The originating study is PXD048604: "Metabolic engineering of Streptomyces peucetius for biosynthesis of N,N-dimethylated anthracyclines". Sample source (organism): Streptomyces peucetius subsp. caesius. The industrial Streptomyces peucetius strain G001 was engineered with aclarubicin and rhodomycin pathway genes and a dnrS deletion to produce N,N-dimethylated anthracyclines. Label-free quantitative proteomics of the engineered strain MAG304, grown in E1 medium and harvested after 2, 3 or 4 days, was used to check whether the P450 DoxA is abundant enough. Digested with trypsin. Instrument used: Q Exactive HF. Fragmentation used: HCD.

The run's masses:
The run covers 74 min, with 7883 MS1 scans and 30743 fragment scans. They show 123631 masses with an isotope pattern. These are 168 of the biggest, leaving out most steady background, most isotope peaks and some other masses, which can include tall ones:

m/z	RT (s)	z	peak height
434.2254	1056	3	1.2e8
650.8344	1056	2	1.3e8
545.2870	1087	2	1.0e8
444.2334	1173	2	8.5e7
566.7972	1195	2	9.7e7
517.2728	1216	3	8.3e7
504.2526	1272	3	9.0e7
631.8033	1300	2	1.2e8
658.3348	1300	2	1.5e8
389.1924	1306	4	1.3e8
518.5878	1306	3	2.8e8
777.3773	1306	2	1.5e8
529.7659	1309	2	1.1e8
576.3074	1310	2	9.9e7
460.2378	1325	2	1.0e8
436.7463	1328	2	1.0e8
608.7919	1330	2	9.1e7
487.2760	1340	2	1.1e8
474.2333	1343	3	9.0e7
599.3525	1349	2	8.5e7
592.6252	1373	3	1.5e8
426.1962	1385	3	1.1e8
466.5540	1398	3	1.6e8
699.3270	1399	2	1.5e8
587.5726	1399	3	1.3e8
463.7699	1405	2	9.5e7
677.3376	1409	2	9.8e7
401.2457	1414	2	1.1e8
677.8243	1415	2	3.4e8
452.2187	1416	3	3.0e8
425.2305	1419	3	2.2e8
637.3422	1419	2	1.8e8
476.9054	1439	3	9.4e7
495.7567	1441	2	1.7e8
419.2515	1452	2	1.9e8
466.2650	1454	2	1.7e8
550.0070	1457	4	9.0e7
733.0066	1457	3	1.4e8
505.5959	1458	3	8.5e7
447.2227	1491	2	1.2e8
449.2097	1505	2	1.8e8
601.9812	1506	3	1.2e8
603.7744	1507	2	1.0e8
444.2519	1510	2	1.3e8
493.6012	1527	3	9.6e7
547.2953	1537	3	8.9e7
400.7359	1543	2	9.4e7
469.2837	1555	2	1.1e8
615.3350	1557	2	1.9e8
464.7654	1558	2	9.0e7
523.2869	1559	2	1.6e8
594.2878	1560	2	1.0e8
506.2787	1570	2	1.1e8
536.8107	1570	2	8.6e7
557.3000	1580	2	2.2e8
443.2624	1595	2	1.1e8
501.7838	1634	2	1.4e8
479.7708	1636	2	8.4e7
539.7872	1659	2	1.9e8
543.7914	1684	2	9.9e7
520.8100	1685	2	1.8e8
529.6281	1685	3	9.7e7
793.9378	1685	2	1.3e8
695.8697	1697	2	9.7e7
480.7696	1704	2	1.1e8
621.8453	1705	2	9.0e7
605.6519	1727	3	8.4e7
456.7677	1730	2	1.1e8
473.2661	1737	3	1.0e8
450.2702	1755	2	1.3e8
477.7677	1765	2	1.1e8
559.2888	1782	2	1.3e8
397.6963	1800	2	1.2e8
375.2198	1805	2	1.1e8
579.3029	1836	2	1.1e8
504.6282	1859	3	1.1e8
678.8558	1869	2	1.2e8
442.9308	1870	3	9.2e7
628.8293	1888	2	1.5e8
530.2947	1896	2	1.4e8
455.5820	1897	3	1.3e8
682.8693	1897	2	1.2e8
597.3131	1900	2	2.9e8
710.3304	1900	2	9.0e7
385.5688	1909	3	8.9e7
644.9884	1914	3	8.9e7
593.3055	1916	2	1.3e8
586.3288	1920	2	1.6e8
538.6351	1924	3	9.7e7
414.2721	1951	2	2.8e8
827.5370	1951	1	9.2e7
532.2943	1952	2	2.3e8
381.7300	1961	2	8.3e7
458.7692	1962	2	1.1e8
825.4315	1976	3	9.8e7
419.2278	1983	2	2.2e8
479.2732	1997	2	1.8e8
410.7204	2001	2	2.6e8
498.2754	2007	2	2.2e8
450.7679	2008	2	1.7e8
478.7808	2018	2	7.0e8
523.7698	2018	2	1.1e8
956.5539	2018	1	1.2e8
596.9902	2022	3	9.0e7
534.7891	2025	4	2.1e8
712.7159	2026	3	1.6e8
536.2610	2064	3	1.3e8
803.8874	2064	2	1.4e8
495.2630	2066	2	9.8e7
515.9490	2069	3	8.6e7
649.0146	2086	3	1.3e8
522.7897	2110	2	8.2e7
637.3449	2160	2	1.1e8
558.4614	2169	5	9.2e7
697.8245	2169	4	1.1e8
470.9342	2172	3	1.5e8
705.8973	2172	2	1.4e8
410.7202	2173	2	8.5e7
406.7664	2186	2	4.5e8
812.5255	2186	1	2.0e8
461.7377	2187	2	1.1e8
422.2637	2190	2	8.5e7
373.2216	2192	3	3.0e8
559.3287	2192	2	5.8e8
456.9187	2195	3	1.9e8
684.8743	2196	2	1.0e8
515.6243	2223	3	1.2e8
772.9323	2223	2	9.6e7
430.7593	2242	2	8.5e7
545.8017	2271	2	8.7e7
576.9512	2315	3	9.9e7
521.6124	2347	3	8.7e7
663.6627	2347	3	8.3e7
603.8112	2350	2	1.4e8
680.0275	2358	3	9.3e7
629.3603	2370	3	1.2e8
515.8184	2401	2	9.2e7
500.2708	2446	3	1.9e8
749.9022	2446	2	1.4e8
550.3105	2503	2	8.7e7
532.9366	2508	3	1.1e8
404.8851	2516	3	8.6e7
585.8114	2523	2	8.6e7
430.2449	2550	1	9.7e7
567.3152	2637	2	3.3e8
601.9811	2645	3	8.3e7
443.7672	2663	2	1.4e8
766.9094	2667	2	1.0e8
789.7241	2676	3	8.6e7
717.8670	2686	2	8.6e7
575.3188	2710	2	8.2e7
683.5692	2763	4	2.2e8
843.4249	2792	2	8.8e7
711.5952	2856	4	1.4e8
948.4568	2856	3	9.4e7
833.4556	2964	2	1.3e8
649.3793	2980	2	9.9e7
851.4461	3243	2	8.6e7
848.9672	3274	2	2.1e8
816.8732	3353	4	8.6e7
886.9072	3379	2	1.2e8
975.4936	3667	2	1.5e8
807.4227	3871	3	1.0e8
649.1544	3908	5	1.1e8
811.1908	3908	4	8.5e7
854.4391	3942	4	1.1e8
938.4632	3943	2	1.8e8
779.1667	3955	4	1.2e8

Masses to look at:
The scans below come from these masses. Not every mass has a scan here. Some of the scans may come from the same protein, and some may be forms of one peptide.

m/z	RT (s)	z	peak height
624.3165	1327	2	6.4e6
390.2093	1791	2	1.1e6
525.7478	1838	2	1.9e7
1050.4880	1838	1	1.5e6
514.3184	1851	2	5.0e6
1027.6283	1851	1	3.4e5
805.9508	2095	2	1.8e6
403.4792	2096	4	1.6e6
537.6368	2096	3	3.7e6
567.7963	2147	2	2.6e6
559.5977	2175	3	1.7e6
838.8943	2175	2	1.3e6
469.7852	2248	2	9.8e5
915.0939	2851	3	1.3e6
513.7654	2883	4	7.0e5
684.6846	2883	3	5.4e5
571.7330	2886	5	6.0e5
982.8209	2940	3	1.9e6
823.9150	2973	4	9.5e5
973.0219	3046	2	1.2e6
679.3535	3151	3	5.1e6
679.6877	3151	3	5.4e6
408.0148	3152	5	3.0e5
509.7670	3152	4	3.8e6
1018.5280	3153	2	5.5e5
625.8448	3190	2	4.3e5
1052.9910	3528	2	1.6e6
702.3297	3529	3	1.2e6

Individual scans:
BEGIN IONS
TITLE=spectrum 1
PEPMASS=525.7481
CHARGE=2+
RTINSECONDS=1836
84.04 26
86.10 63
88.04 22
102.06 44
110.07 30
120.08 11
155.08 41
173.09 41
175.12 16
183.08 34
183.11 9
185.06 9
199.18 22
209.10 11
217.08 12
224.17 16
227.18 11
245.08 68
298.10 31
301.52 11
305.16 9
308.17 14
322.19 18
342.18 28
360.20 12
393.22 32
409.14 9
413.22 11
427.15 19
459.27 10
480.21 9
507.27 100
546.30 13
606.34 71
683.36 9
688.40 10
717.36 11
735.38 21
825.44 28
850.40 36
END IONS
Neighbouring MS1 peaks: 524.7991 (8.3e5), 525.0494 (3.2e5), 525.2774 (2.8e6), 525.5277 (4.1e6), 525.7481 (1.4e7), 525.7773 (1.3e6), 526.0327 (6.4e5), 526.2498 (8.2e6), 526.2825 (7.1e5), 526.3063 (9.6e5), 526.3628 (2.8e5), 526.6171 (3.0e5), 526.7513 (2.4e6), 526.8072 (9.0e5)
Best match: EADEVNARF (near certain, 99%)
Labelled peaks: 507.27 y(4); 606.34 y(5); 245.08 internal-DE; 102.06 a(1); 173.09 a(2); 850.40 y(7); 183.08 b(2)-H2O; 393.22 y(3); 298.10 b(3)-H2O; 342.18 internal-NAR; 84.04 imm(E-H2O); 88.04 imm(D); 735.38 y(6); 427.15 b(4)-H2O; 322.19 y(2); 217.08 internal-DE-CO; 717.36 y(6)-H2O; 120.08 imm(F); 305.16 y(2)-NH3

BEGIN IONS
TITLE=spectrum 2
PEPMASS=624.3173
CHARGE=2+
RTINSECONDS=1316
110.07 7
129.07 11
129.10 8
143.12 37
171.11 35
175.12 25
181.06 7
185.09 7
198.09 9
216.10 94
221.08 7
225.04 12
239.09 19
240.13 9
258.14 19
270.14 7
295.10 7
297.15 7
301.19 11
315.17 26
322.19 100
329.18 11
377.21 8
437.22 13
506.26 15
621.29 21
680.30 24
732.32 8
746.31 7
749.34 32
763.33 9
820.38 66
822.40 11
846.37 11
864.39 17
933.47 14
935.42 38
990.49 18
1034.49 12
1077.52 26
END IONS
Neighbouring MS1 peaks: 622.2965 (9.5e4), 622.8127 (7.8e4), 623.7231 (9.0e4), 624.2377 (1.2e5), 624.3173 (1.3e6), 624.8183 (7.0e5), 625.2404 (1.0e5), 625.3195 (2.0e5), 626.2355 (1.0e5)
Best match: VASGLAQDETTR (near certain, 99%)
Labelled peaks: 216.10 internal-ASG; 820.38 y(7); 143.12 a(2); 171.11 b(2); 749.34 y(6); 1077.52 y(10); 315.17 b(4); 175.12 y(1); 621.29 y(5); 258.14 b(3); 990.49 y(9); 506.26 y(4); 933.47 y(8); 329.18 internal-ASGL; 198.09 internal-ASG-H2O; 240.13 b(3)-H2O; 732.32 y(6)-NH3; 377.21 y(3); 297.15 b(4)-H2O

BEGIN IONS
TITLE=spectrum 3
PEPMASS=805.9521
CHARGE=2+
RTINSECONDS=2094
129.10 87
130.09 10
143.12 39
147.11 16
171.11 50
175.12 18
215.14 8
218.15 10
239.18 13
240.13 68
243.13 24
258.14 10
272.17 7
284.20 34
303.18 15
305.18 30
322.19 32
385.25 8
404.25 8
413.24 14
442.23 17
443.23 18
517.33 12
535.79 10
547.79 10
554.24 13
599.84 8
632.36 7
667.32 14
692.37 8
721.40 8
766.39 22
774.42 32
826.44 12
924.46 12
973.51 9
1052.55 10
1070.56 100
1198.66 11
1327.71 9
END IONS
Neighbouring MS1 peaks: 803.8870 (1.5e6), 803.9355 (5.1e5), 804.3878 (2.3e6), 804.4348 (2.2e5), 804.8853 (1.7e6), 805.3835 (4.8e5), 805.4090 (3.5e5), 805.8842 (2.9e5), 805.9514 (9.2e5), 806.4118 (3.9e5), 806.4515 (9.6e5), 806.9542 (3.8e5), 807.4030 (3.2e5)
Best match: AVIEKPFGHDLVSAK (near certain, 99%)
Labelled peaks: 1070.56 y(10); 129.10 y(1)-H2O; 240.13 internal-EK-H2O; 171.11 b(2); 143.12 a(2); 284.20 b(3); 305.18 y(3); 243.13 internal-IE; 147.11 y(1); 413.24 b(4); 667.32 internal-PFGHDL; 554.24 internal-PFGHD; 517.33 y(5); 826.44 y(8); 1198.66 y(11); 218.15 y(2); 258.14 internal-EK; 535.79 y(10)(2+); 130.09 y(1)-NH3; 547.79 b(10)(2+); 1052.55 y(10)-H2O; 1327.71 y(12); 973.51 y(9); 599.84 y(11)(2+); 215.14 internal-IE-CO; 385.25 a(4); 404.25 y(4); 632.36 y(6)

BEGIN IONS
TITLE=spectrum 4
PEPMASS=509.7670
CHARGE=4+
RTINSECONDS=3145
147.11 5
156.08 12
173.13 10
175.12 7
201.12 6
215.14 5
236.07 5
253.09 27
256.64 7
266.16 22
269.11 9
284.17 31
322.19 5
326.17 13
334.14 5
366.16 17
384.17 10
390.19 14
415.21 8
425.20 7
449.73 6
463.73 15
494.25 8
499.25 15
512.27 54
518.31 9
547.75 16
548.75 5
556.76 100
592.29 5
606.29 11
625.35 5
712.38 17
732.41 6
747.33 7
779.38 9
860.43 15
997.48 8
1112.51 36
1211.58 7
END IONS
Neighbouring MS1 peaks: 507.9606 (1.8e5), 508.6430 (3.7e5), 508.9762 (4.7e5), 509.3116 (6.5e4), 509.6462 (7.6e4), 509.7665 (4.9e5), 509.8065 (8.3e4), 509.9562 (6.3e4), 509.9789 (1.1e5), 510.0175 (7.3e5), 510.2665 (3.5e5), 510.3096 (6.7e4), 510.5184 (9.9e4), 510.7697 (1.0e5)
Best match: DHLRQEFADVLSLPMHK (near certain, 99%)
Labelled peaks: 556.76 b(9)(2+); 512.27 y(4); 1112.51 b(9); 284.17 y(2); 253.09 b(2); 266.16 y(2)-H2O; 366.16 internal-PMH; 712.38 y(6); 547.75 b(9)-H2O(2+); 463.73 b(7)(2+); 499.25 b(8)(2+); 390.19 b(6)(2+); 606.29 b(10)(2+); 173.13 internal-LS-CO; 269.11 internal-MH; 779.38 b(6); 494.25 y(4)-H2O; 415.21 y(3); 997.48 b(8); 1211.58 b(10); 256.64 y(4)(2+); 201.12 internal-LS; 625.35 y(5); 334.14 internal-FAD; 147.11 y(1)

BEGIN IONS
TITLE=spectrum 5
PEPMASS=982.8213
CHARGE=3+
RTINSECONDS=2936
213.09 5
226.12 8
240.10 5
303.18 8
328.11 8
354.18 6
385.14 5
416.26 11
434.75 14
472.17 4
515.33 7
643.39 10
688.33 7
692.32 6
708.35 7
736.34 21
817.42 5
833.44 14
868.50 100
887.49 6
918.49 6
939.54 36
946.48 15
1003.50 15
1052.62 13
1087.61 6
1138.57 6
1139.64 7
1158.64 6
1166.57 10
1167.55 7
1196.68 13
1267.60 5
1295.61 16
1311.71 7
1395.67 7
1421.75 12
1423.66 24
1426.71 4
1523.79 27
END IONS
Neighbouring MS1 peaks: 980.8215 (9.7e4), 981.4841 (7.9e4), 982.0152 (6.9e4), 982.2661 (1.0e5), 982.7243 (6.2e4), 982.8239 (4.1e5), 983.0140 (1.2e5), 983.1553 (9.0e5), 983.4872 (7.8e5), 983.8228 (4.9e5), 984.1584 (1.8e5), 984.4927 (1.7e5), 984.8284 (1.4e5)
Best match: WRETYPLGYEQPDDGSLAPQQVIQR (near certain, 99%)
Labelled peaks: 868.50 y(7); 939.54 y(8); 1523.79 y(14); 1423.66 b(11); 736.34 b(5); 1295.61 b(10); 1003.50 b(8); 946.48 b(7); 434.75 y(7)(2+); 1052.62 y(9); 1196.68 y(11); 416.26 y(3); 643.39 y(5); 1166.57 b(9); 328.11 internal-PDD; 226.12 internal-QP; 303.18 y(2); 1395.67 a(11); 515.33 y(4); 1311.71 y(12); 708.35 a(5); 354.18 internal-PQQ; 918.49 a(7); 1138.57 a(9); 213.09 internal-PD; 817.42 y(15)-H2O(2+); 385.14 internal-PDDG; 472.17 internal-PDDGS

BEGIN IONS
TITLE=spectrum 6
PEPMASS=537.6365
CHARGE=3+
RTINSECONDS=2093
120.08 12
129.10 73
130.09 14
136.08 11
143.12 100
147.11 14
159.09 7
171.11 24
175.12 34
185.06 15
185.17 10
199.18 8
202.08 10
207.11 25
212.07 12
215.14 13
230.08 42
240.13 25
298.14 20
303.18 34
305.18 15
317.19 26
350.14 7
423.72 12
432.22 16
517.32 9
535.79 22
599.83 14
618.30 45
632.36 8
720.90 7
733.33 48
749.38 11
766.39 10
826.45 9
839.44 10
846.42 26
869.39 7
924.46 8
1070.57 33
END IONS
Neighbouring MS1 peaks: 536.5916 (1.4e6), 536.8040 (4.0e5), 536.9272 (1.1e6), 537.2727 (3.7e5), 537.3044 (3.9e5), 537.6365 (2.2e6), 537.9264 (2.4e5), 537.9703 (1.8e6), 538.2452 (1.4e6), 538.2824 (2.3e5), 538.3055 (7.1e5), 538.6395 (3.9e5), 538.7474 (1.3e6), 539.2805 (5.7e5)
Same neutral mass as scan 3, in a different charge state and at about the same time. Shared peaks include scan 3's b(2), y(1), y(3), y(6), y(8), y(10), y(10)(2+) and y(11)(2+).
Best match: AVIEKPFGHDLVSAK (near certain, 99%)
Labelled peaks: 143.12 a(2); 129.10 y(1)-H2O; 1070.57 y(10); 171.11 b(2); 535.79 y(10)(2+); 305.18 y(3); 147.11 y(1); 599.83 y(11)(2+); 130.09 y(1)-NH3; 120.08 imm(F); 826.45 y(8); 632.36 y(6); 720.90 y(13)(2+)

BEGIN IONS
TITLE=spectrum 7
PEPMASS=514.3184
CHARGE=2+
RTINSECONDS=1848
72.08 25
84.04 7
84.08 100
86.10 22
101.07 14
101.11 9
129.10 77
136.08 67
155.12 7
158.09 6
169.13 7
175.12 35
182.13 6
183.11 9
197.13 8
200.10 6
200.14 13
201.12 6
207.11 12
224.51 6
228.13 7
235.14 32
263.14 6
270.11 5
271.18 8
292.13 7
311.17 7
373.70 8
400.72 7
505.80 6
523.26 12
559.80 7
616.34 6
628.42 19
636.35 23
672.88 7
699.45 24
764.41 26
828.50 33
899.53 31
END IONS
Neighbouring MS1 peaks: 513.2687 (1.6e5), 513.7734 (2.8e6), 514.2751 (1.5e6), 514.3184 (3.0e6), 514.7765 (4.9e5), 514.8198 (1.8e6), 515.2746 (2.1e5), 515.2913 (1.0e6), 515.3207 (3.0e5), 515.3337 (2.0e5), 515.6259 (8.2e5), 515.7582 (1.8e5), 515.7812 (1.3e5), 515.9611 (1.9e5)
Best match: KAEAIGAVLR (near certain, 99%)
Labelled peaks: 84.08 imm(K-NH3); 175.12 y(1); 828.50 y(8); 899.53 y(9); 72.08 imm(V); 699.45 y(7); 86.10 imm(L/I); 200.14 b(2); 183.11 b(2)-NH3; 101.11 a(1); 271.18 y(2)-NH3; 228.13 internal-GAV; 84.04 imm(E-H2O); 311.17 b(3)-H2O; 505.80 precursor-NH3(2+); 158.09 y(1)-NH3; 182.13 b(2)-H2O

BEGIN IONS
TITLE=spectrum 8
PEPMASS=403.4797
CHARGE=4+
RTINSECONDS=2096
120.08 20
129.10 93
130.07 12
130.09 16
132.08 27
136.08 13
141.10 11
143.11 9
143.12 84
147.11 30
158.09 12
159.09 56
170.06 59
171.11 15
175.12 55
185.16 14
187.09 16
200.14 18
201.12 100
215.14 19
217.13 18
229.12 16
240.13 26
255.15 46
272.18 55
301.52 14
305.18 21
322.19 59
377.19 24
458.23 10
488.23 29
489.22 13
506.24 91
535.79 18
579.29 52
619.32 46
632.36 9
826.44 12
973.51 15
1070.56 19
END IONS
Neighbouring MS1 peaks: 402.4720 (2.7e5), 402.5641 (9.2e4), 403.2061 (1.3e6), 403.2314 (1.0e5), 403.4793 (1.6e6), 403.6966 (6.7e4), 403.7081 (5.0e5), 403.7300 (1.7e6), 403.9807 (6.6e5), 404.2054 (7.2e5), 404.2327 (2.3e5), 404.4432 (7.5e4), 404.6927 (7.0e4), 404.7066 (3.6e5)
The same neutral mass as scan 3, at another charge and at about the same time. Recurring here: that scan's b(2), y(1), y(3), y(6), y(8), y(9), y(10) and y(10)(2+).
Best match: AVIEKPFGHDLVSAK (near certain, 99%)
Labelled peaks: 201.12 y(2)-NH3; 129.10 y(1)-H2O; 143.12 a(2); 147.11 y(1); 305.18 y(3); 120.08 imm(F); 1070.56 y(10); 535.79 y(10)(2+); 130.09 y(1)-NH3; 973.51 y(9); 171.11 b(2); 826.44 y(8); 632.36 y(6)

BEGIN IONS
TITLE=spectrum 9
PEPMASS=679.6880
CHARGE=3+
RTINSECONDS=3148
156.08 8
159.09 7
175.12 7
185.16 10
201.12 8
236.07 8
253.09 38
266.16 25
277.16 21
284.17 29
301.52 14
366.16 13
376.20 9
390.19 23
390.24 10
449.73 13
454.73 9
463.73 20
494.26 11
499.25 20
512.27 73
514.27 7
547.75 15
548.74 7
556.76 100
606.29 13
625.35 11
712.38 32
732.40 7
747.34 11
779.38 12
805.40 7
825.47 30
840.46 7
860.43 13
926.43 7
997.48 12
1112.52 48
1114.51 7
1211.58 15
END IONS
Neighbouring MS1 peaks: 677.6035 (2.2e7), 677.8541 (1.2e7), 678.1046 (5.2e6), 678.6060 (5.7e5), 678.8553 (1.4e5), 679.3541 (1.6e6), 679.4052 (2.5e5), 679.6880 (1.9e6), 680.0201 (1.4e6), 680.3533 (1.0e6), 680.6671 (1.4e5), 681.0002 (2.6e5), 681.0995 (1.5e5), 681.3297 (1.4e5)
Best match: DHLRQEFADVLSLPMHK isolated at M+1 (near certain, 99%)
Labelled peaks: 556.76 b(9)(2+); 512.27 y(4); 1112.52 b(9); 253.09 b(2); 712.38 y(6); 825.47 y(7); 284.17 y(2); 266.16 y(2)-H2O; 390.19 b(6)(2+); 463.73 b(7)(2+); 499.25 b(8)(2+); 1211.58 b(10); 547.75 b(9)-H2O(2+); 606.29 b(10)(2+); 997.48 b(8); 779.38 b(6); 625.35 y(5); 494.26 y(4)-H2O; 454.73 b(7)-H2O(2+); 201.12 internal-LS

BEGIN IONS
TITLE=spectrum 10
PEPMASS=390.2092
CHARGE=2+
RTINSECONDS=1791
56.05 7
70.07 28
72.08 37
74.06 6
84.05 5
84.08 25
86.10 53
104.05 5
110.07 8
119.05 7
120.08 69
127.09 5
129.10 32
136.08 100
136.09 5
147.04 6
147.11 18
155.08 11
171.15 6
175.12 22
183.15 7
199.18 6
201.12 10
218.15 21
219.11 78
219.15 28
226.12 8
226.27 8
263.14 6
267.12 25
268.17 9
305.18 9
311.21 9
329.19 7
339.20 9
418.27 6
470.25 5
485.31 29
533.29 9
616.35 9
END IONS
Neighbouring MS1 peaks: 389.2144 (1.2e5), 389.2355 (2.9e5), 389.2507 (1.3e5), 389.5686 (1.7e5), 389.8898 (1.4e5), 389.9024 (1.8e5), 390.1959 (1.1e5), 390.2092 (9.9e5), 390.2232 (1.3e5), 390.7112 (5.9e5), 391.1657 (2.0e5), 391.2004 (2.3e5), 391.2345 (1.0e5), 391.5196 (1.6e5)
Best match: YMGPLAK (likely, 75%)
Labelled peaks: 136.08 imm(Y); 86.10 imm(L/I); 129.10 y(1)-H2O; 485.31 y(5); 70.07 imm(P); 84.08 imm(K-NH3); 267.12 a(2); 218.15 y(2); 147.11 y(1); 201.12 y(2)-NH3; 616.35 y(6); 268.17 internal-GPL; 339.20 internal-GPLA; 104.05 imm(M)

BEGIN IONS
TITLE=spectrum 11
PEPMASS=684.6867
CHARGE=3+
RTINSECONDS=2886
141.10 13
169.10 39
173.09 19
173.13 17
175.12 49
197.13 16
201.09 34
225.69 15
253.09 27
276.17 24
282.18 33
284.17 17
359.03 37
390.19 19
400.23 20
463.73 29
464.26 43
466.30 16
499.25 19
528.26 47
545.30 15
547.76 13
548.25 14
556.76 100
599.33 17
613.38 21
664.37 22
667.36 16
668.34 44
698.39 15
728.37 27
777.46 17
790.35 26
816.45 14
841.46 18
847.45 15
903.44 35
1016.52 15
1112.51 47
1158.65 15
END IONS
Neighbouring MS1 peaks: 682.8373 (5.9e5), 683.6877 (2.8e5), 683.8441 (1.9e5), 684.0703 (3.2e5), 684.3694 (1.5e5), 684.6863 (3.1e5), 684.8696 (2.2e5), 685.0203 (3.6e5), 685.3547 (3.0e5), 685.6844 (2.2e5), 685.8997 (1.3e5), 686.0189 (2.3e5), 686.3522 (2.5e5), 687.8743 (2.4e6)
Against scan 4, this peptide measures about 16.00 Da heavier. Recurring here: scan 4's b(2), b(6)(2+), b(7)(2+), b(8)(2+), b(9), b(9)(2+) and y(2). Moved by the same mass: scan 4's y(4) to 528.26, y(6) to 728.37.
Best match: DHLRQEFADVLSLPM[+15.9949]HK (near certain, 99%)
Labelled peaks: 556.76 b(9)(2+); 528.26 y(4); 1112.51 b(9); 463.73 b(7)(2+); 728.37 y(6); 253.09 b(2); 499.25 b(8)(2+); 390.19 b(6)(2+); 841.46 y(7); 777.46 y(7)-CH4SO; 284.17 y(2); 548.25 b(9)-NH3(2+); 547.76 b(9)-H2O(2+)

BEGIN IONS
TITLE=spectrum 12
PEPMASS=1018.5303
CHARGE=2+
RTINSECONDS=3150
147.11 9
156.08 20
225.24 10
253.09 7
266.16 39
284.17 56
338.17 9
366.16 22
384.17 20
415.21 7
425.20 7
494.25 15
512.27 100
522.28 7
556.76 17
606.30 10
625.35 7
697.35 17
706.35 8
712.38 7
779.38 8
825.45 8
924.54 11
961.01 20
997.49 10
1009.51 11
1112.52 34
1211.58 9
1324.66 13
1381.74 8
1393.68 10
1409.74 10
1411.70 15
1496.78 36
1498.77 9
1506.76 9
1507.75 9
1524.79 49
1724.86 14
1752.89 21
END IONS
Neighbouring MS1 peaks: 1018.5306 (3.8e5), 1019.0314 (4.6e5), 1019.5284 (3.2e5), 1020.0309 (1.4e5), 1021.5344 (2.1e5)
The same neutral mass as scan 4, in a different charge state and at about the same time. Recurring here: that scan's b(10), b(10)(2+), y(1), y(2), y(3), y(4), y(5) and y(6).
Best match: DHLRQEFADVLSLPMHK (near certain, 99%)
Labelled peaks: 512.27 y(4); 284.17 y(2); 1524.79 b(13); 266.16 y(2)-H2O; 1496.78 y(13)-H2O; 1112.52 b(9); 366.16 internal-PMH; 1752.89 b(15); 961.01 y(16)(2+); 556.76 b(9)(2+); 697.35 b(12)-H2O(2+); 494.25 y(4)-H2O; 1411.70 b(12); 1324.66 b(11); 1009.51 precursor-H2O(2+); 924.54 y(8); 1393.68 b(12)-H2O; 997.49 b(8); 606.30 b(10)(2+); 1507.75 b(13)-NH3; 1211.58 b(10); 1506.76 b(13)-H2O; 147.11 y(1); 825.45 y(7); 779.38 b(6); 706.35 b(12)(2+); 253.09 b(2); 625.35 y(5); 712.38 y(6); 522.28 b(4); 415.21 y(3)

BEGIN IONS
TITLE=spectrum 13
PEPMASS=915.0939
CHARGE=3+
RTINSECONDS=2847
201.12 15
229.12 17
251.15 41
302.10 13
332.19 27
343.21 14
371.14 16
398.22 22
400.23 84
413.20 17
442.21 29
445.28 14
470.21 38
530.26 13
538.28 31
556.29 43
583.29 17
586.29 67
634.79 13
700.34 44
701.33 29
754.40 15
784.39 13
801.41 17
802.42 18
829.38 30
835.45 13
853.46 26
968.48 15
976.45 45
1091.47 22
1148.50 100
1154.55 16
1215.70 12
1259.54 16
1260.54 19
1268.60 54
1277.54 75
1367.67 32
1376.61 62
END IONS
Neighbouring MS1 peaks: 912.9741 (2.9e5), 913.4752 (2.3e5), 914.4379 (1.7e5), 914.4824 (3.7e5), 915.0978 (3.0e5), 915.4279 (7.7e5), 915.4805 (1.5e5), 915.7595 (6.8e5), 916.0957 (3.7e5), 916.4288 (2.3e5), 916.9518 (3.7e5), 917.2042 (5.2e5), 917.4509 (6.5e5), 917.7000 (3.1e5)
Best match: LHFSAPTVDGEGGVVEGDFENGEGPAR (near certain, 99%)
Labelled peaks: 1148.50 y(11); 400.23 y(4); 1277.54 y(12); 586.29 y(6); 1376.61 y(13); 1268.60 b(13); 976.45 y(9); 700.34 y(7); 556.29 b(5); 251.15 b(2); 1367.67 b(14); 538.28 b(5)-H2O; 829.38 y(8); 853.46 b(8); 398.22 b(3); 1091.47 y(10); 1260.54 y(12)-H2O 13C; 229.12 internal-VE; 413.20 internal-PTVD; 1154.55 b(11); 1259.54 y(12)-H2O; 968.48 b(9); 201.12 internal-TV; 343.21 y(3); 634.79 b(13)(2+); 302.10 internal-DGE; 835.45 b(8)-H2O

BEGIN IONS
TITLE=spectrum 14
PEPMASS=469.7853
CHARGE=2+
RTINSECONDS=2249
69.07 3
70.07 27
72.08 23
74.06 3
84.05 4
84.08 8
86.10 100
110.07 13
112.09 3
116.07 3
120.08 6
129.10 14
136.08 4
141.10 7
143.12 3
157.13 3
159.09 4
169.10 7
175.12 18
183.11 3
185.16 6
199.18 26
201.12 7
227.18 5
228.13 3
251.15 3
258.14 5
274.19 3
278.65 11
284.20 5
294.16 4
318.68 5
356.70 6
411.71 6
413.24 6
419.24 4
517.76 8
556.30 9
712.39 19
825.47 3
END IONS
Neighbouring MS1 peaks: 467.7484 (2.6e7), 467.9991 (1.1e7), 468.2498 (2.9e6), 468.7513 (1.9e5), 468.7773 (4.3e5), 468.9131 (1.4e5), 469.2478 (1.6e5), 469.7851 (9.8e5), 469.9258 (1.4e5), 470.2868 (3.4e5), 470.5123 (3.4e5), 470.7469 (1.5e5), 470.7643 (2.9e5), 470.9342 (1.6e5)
Best match: IIGVHLMR (near certain, 99%)
Labelled peaks: 86.10 imm(L/I); 199.18 a(2); 72.08 imm(V); 712.39 y(6); 175.12 y(1); 110.07 imm(H); 278.65 y(4)(2+); 556.30 y(4); 356.70 y(6)(2+); 413.24 y(7)(2+); 227.18 b(2); 284.20 b(3); 419.24 y(3); 294.16 internal-GVH; 112.09 imm(R-NH3); 251.15 internal-HL; 825.47 y(7)

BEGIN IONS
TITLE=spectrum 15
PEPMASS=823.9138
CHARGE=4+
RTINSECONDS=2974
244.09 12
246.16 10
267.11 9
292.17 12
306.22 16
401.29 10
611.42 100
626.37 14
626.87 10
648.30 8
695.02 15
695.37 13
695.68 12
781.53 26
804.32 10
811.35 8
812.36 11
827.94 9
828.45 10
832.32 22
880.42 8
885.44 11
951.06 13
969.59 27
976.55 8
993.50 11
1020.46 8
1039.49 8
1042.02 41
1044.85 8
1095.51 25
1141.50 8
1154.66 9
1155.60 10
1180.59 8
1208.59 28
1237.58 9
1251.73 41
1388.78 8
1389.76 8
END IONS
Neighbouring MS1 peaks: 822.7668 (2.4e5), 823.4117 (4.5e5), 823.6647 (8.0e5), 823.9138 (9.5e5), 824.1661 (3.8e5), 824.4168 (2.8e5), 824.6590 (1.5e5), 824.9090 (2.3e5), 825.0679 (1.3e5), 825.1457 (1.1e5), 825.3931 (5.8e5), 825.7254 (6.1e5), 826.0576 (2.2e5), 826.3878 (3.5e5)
Best match: SASGPITHETGGLPSEDHEHPGQGMGIPLILR isolated at M+2 (near certain, 99%)
Labelled peaks: 611.42 y(5); 1042.02 y(19)(2+); 1251.73 y(12); 1208.59 b(13); 969.59 y(9); 781.53 y(7); 1095.51 b(12); 306.22 y(5)(2+); 695.02 y(19)(3+); 626.37 y(12)(2+); 885.44 y(16)(2+); 993.50 y(18)(2+); 1155.60 y(22)(2+); 828.45 y(15)(2+) 13C; 401.29 y(3); 1154.66 y(11); 267.11 internal-HE; 827.94 y(15)(2+); 880.42 b(9); 1388.78 y(13); 1020.46 b(20)(2+); 1044.85 y(30)(3+); 1039.49 b(31)(3+)

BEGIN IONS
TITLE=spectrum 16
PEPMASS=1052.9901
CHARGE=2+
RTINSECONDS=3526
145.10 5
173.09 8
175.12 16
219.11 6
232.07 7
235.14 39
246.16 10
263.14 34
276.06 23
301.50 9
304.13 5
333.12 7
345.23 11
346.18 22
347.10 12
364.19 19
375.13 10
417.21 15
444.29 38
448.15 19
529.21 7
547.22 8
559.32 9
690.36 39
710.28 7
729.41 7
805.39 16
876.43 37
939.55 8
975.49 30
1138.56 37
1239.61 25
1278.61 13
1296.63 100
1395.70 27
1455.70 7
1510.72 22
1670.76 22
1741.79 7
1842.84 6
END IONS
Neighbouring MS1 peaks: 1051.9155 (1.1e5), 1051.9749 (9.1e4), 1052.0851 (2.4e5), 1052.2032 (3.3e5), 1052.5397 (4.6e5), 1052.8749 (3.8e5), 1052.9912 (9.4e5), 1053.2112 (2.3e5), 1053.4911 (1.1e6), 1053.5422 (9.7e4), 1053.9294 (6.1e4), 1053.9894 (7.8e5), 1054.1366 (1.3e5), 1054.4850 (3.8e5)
Best match: YVTAC[+57.0215]DVGTYVADMDVVAR (near certain, 99%)
Labelled peaks: 1296.63 y(12); 235.14 a(2); 690.36 y(6); 444.29 y(4); 1138.56 y(10); 876.43 y(8); 263.14 b(2); 975.49 y(9); 1395.70 y(13); 1239.61 y(11); 276.06 internal-C[+57.0215]D; 1510.72 y(14); 1670.76 y(15); 346.18 b(3)-H2O; 448.15 internal-TAC[+57.0215]D; 364.19 b(3); 175.12 y(1); 805.39 y(7); 417.21 b(4)-H2O; 1278.61 y(12)-H2O; 347.10 internal-AC[+57.0215]D; 345.23 y(3); 246.16 y(2); 375.13 internal-C[+57.0215]DV; 559.32 y(5); 173.09 internal-TA; 232.07 internal-AC[+57.0215]; 710.28 b(6); 1741.79 y(16); 333.12 internal-TAC[+57.0215]; 1842.84 y(17); 145.10 internal-TA-CO

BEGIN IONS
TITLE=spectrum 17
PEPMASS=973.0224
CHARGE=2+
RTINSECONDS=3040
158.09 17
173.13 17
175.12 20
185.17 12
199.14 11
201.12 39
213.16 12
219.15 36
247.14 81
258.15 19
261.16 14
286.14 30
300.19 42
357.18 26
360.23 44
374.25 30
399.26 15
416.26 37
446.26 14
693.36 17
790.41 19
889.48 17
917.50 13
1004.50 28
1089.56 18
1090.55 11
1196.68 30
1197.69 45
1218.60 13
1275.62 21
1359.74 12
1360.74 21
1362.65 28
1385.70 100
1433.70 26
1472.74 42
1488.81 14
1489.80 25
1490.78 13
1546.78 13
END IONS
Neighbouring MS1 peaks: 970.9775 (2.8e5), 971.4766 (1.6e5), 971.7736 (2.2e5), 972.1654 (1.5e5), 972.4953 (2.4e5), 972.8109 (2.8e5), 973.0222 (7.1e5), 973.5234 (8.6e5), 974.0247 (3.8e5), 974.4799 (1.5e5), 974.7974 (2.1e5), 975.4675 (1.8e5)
Best match: TVVVLASGEGDTALTDGLAR (near certain, 99%)
Labelled peaks: 300.19 b(3); 201.12 b(2); 416.26 y(4); 1362.65 y(14); 1433.70 y(15); 1275.62 y(13); 175.12 y(1); 1089.56 y(11); 173.13 a(2); 158.09 y(1)-NH3; 399.26 b(4); 917.50 y(9); 1546.78 y(16); 1218.60 y(12)
Apparently also in the isolation window: GDLAVEYPLERVPMVQK (2+, m/z 972.52): 286.14 b(3); 357.18 b(4); 1196.68 y(10); 1359.74 y(11)

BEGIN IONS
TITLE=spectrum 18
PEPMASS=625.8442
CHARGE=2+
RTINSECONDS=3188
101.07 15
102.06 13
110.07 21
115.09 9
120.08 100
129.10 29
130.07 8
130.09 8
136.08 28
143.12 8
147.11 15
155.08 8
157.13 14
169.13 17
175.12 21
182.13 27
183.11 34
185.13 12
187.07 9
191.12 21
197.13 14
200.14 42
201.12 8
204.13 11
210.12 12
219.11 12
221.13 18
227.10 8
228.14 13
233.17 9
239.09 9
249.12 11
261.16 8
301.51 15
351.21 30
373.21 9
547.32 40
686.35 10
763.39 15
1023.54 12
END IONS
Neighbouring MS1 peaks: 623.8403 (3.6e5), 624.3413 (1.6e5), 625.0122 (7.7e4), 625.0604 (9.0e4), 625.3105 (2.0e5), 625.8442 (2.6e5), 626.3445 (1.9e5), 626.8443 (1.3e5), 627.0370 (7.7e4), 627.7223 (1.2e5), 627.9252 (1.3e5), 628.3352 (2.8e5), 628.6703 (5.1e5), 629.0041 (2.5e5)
Best match: QVFLTDPVFGK (near certain, 99%)
Labelled peaks: 120.08 imm(F); 200.14 a(2); 547.32 y(5); 351.21 y(3); 129.10 y(1)-H2O; 169.13 internal-PV-CO; 763.39 y(7); 101.07 a(1); 147.11 y(1); 197.13 internal-PV; 228.14 b(2); 1023.54 y(9); 210.12 b(2)-H2O; 204.13 y(2); 686.35 b(6)-H2O; 233.17 internal-FL-CO; 130.09 y(1)-NH3; 261.16 internal-FL

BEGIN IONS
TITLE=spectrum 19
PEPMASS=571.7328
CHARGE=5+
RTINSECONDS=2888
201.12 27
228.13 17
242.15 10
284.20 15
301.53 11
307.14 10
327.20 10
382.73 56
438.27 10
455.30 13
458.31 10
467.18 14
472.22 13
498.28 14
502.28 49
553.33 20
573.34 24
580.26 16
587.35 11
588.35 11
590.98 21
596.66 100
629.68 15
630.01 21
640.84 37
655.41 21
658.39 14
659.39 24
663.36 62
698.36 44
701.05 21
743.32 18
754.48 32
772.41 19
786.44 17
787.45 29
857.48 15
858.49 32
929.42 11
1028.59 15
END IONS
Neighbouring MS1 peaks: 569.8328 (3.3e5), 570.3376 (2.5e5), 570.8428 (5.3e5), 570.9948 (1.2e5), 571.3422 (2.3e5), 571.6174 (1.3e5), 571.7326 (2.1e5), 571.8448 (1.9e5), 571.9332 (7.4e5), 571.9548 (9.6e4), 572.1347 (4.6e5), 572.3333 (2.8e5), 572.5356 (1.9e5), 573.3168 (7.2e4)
Best match: no peptide assigned
Seems to contain ions of: LGLAQAELLGR (2+, m/z 570.84): 284.20 b(3); 458.31 y(4); 587.35 y(5); 658.39 y(6); 786.44 y(7); 857.48 y(8)

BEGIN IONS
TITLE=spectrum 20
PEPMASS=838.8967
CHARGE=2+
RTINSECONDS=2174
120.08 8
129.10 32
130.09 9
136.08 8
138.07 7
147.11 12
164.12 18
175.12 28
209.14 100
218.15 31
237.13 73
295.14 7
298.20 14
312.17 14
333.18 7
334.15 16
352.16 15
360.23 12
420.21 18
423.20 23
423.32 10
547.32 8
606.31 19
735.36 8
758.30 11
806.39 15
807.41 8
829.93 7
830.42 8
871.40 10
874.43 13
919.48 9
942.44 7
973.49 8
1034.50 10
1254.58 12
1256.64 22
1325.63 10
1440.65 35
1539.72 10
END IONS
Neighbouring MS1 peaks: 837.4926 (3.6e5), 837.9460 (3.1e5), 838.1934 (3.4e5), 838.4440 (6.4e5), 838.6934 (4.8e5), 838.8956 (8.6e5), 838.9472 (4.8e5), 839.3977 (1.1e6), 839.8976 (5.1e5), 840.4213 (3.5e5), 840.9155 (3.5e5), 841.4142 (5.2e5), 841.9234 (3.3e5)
Best match: HVDAGYDIAESVSDAK (near certain, 99%)
Labelled peaks: 209.14 a(2); 237.13 b(2); 1440.65 y(14); 129.10 y(1)-H2O; 218.15 y(2); 423.20 b(4); 606.31 y(6); 420.21 y(4); 334.15 b(3)-H2O; 352.16 b(3); 806.39 y(8); 147.11 y(1); 1254.58 y(12); 1325.63 y(13); 871.40 b(8); 1034.50 y(10); 1539.72 y(15); 919.48 y(9); 130.09 y(1)-NH3; 136.08 imm(Y); 735.36 y(7); 333.18 y(3); 942.44 b(9)

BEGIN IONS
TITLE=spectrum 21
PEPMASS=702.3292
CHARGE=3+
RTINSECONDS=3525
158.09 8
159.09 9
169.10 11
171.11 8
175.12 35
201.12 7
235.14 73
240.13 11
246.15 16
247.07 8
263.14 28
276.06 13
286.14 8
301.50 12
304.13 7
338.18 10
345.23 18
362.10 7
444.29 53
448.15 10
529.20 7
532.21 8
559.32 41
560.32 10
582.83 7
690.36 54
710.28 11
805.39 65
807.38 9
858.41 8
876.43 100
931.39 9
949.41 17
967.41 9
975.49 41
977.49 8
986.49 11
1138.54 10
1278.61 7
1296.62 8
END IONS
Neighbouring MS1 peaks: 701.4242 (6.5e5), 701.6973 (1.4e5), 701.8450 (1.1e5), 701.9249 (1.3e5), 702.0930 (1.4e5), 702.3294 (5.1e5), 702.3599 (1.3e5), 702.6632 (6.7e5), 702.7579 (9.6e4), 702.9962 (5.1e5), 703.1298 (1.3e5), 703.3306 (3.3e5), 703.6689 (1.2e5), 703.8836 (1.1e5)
The same neutral mass as scan 16, in a different charge state and at about the same time. Recurring here: scan 16's y(4), y(5), y(6), y(7), y(8), y(9), y(10) and y(12).
Best match: YVTAC[+57.0215]DVGTYVADMDVVAR (near certain, 99%)
Labelled peaks: 876.43 y(8); 235.14 a(2); 805.39 y(7); 690.36 y(6); 444.29 y(4); 975.49 y(9); 559.32 y(5); 175.12 y(1); 263.14 b(2); 345.23 y(3); 949.41 b(9)-H2O; 246.15 y(2); 276.06 internal-C[+57.0215]D; 710.28 b(6); 448.15 internal-TAC[+57.0215]D; 1138.54 y(10); 967.41 b(9); 858.41 y(8)-H2O; 1296.62 y(12); 158.09 y(1)-NH3; 171.11 internal-VA; 247.07 internal-DM; 1278.61 y(12)-H2O; 201.12 internal-VT; 362.10 internal-DMD

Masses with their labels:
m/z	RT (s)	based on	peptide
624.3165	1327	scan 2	VASGLAQDETTR
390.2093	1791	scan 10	YMGPLAK (uncertain)
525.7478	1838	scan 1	EADEVNARF
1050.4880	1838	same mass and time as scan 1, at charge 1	EADEVNARF
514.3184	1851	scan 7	KAEAIGAVLR
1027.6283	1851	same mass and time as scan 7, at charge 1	KAEAIGAVLR
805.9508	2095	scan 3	AVIEKPFGHDLVSAK
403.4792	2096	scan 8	AVIEKPFGHDLVSAK
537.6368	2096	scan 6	AVIEKPFGHDLVSAK
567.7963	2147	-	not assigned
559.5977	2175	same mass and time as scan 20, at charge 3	HVDAGYDIAESVSDAK
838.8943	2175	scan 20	HVDAGYDIAESVSDAK
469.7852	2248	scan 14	IIGVHLMR
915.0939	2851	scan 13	LHFSAPTVDGEGGVVEGDFENGEGPAR
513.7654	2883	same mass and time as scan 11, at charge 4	DHLRQEFADVLSLPM[+15.9949]HK
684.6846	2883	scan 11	DHLRQEFADVLSLPM[+15.9949]HK
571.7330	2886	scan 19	not assigned
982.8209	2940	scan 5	WRETYPLGYEQPDDGSLAPQQVIQR
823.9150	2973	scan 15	SASGPITHETGGLPSEDHEHPGQGMGIPLILR isolated at M+2
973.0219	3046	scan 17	TVVVLASGEGDTALTDGLAR
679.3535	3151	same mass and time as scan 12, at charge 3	DHLRQEFADVLSLPMHK
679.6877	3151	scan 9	DHLRQEFADVLSLPMHK isolated at M+1
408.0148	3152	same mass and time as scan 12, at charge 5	DHLRQEFADVLSLPMHK
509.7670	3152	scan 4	DHLRQEFADVLSLPMHK
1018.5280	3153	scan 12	DHLRQEFADVLSLPMHK
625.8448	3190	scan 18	QVFLTDPVFGK
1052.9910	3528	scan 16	YVTAC[+57.0215]DVGTYVADMDVVAR
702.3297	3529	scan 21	YVTAC[+57.0215]DVGTYVADMDVVAR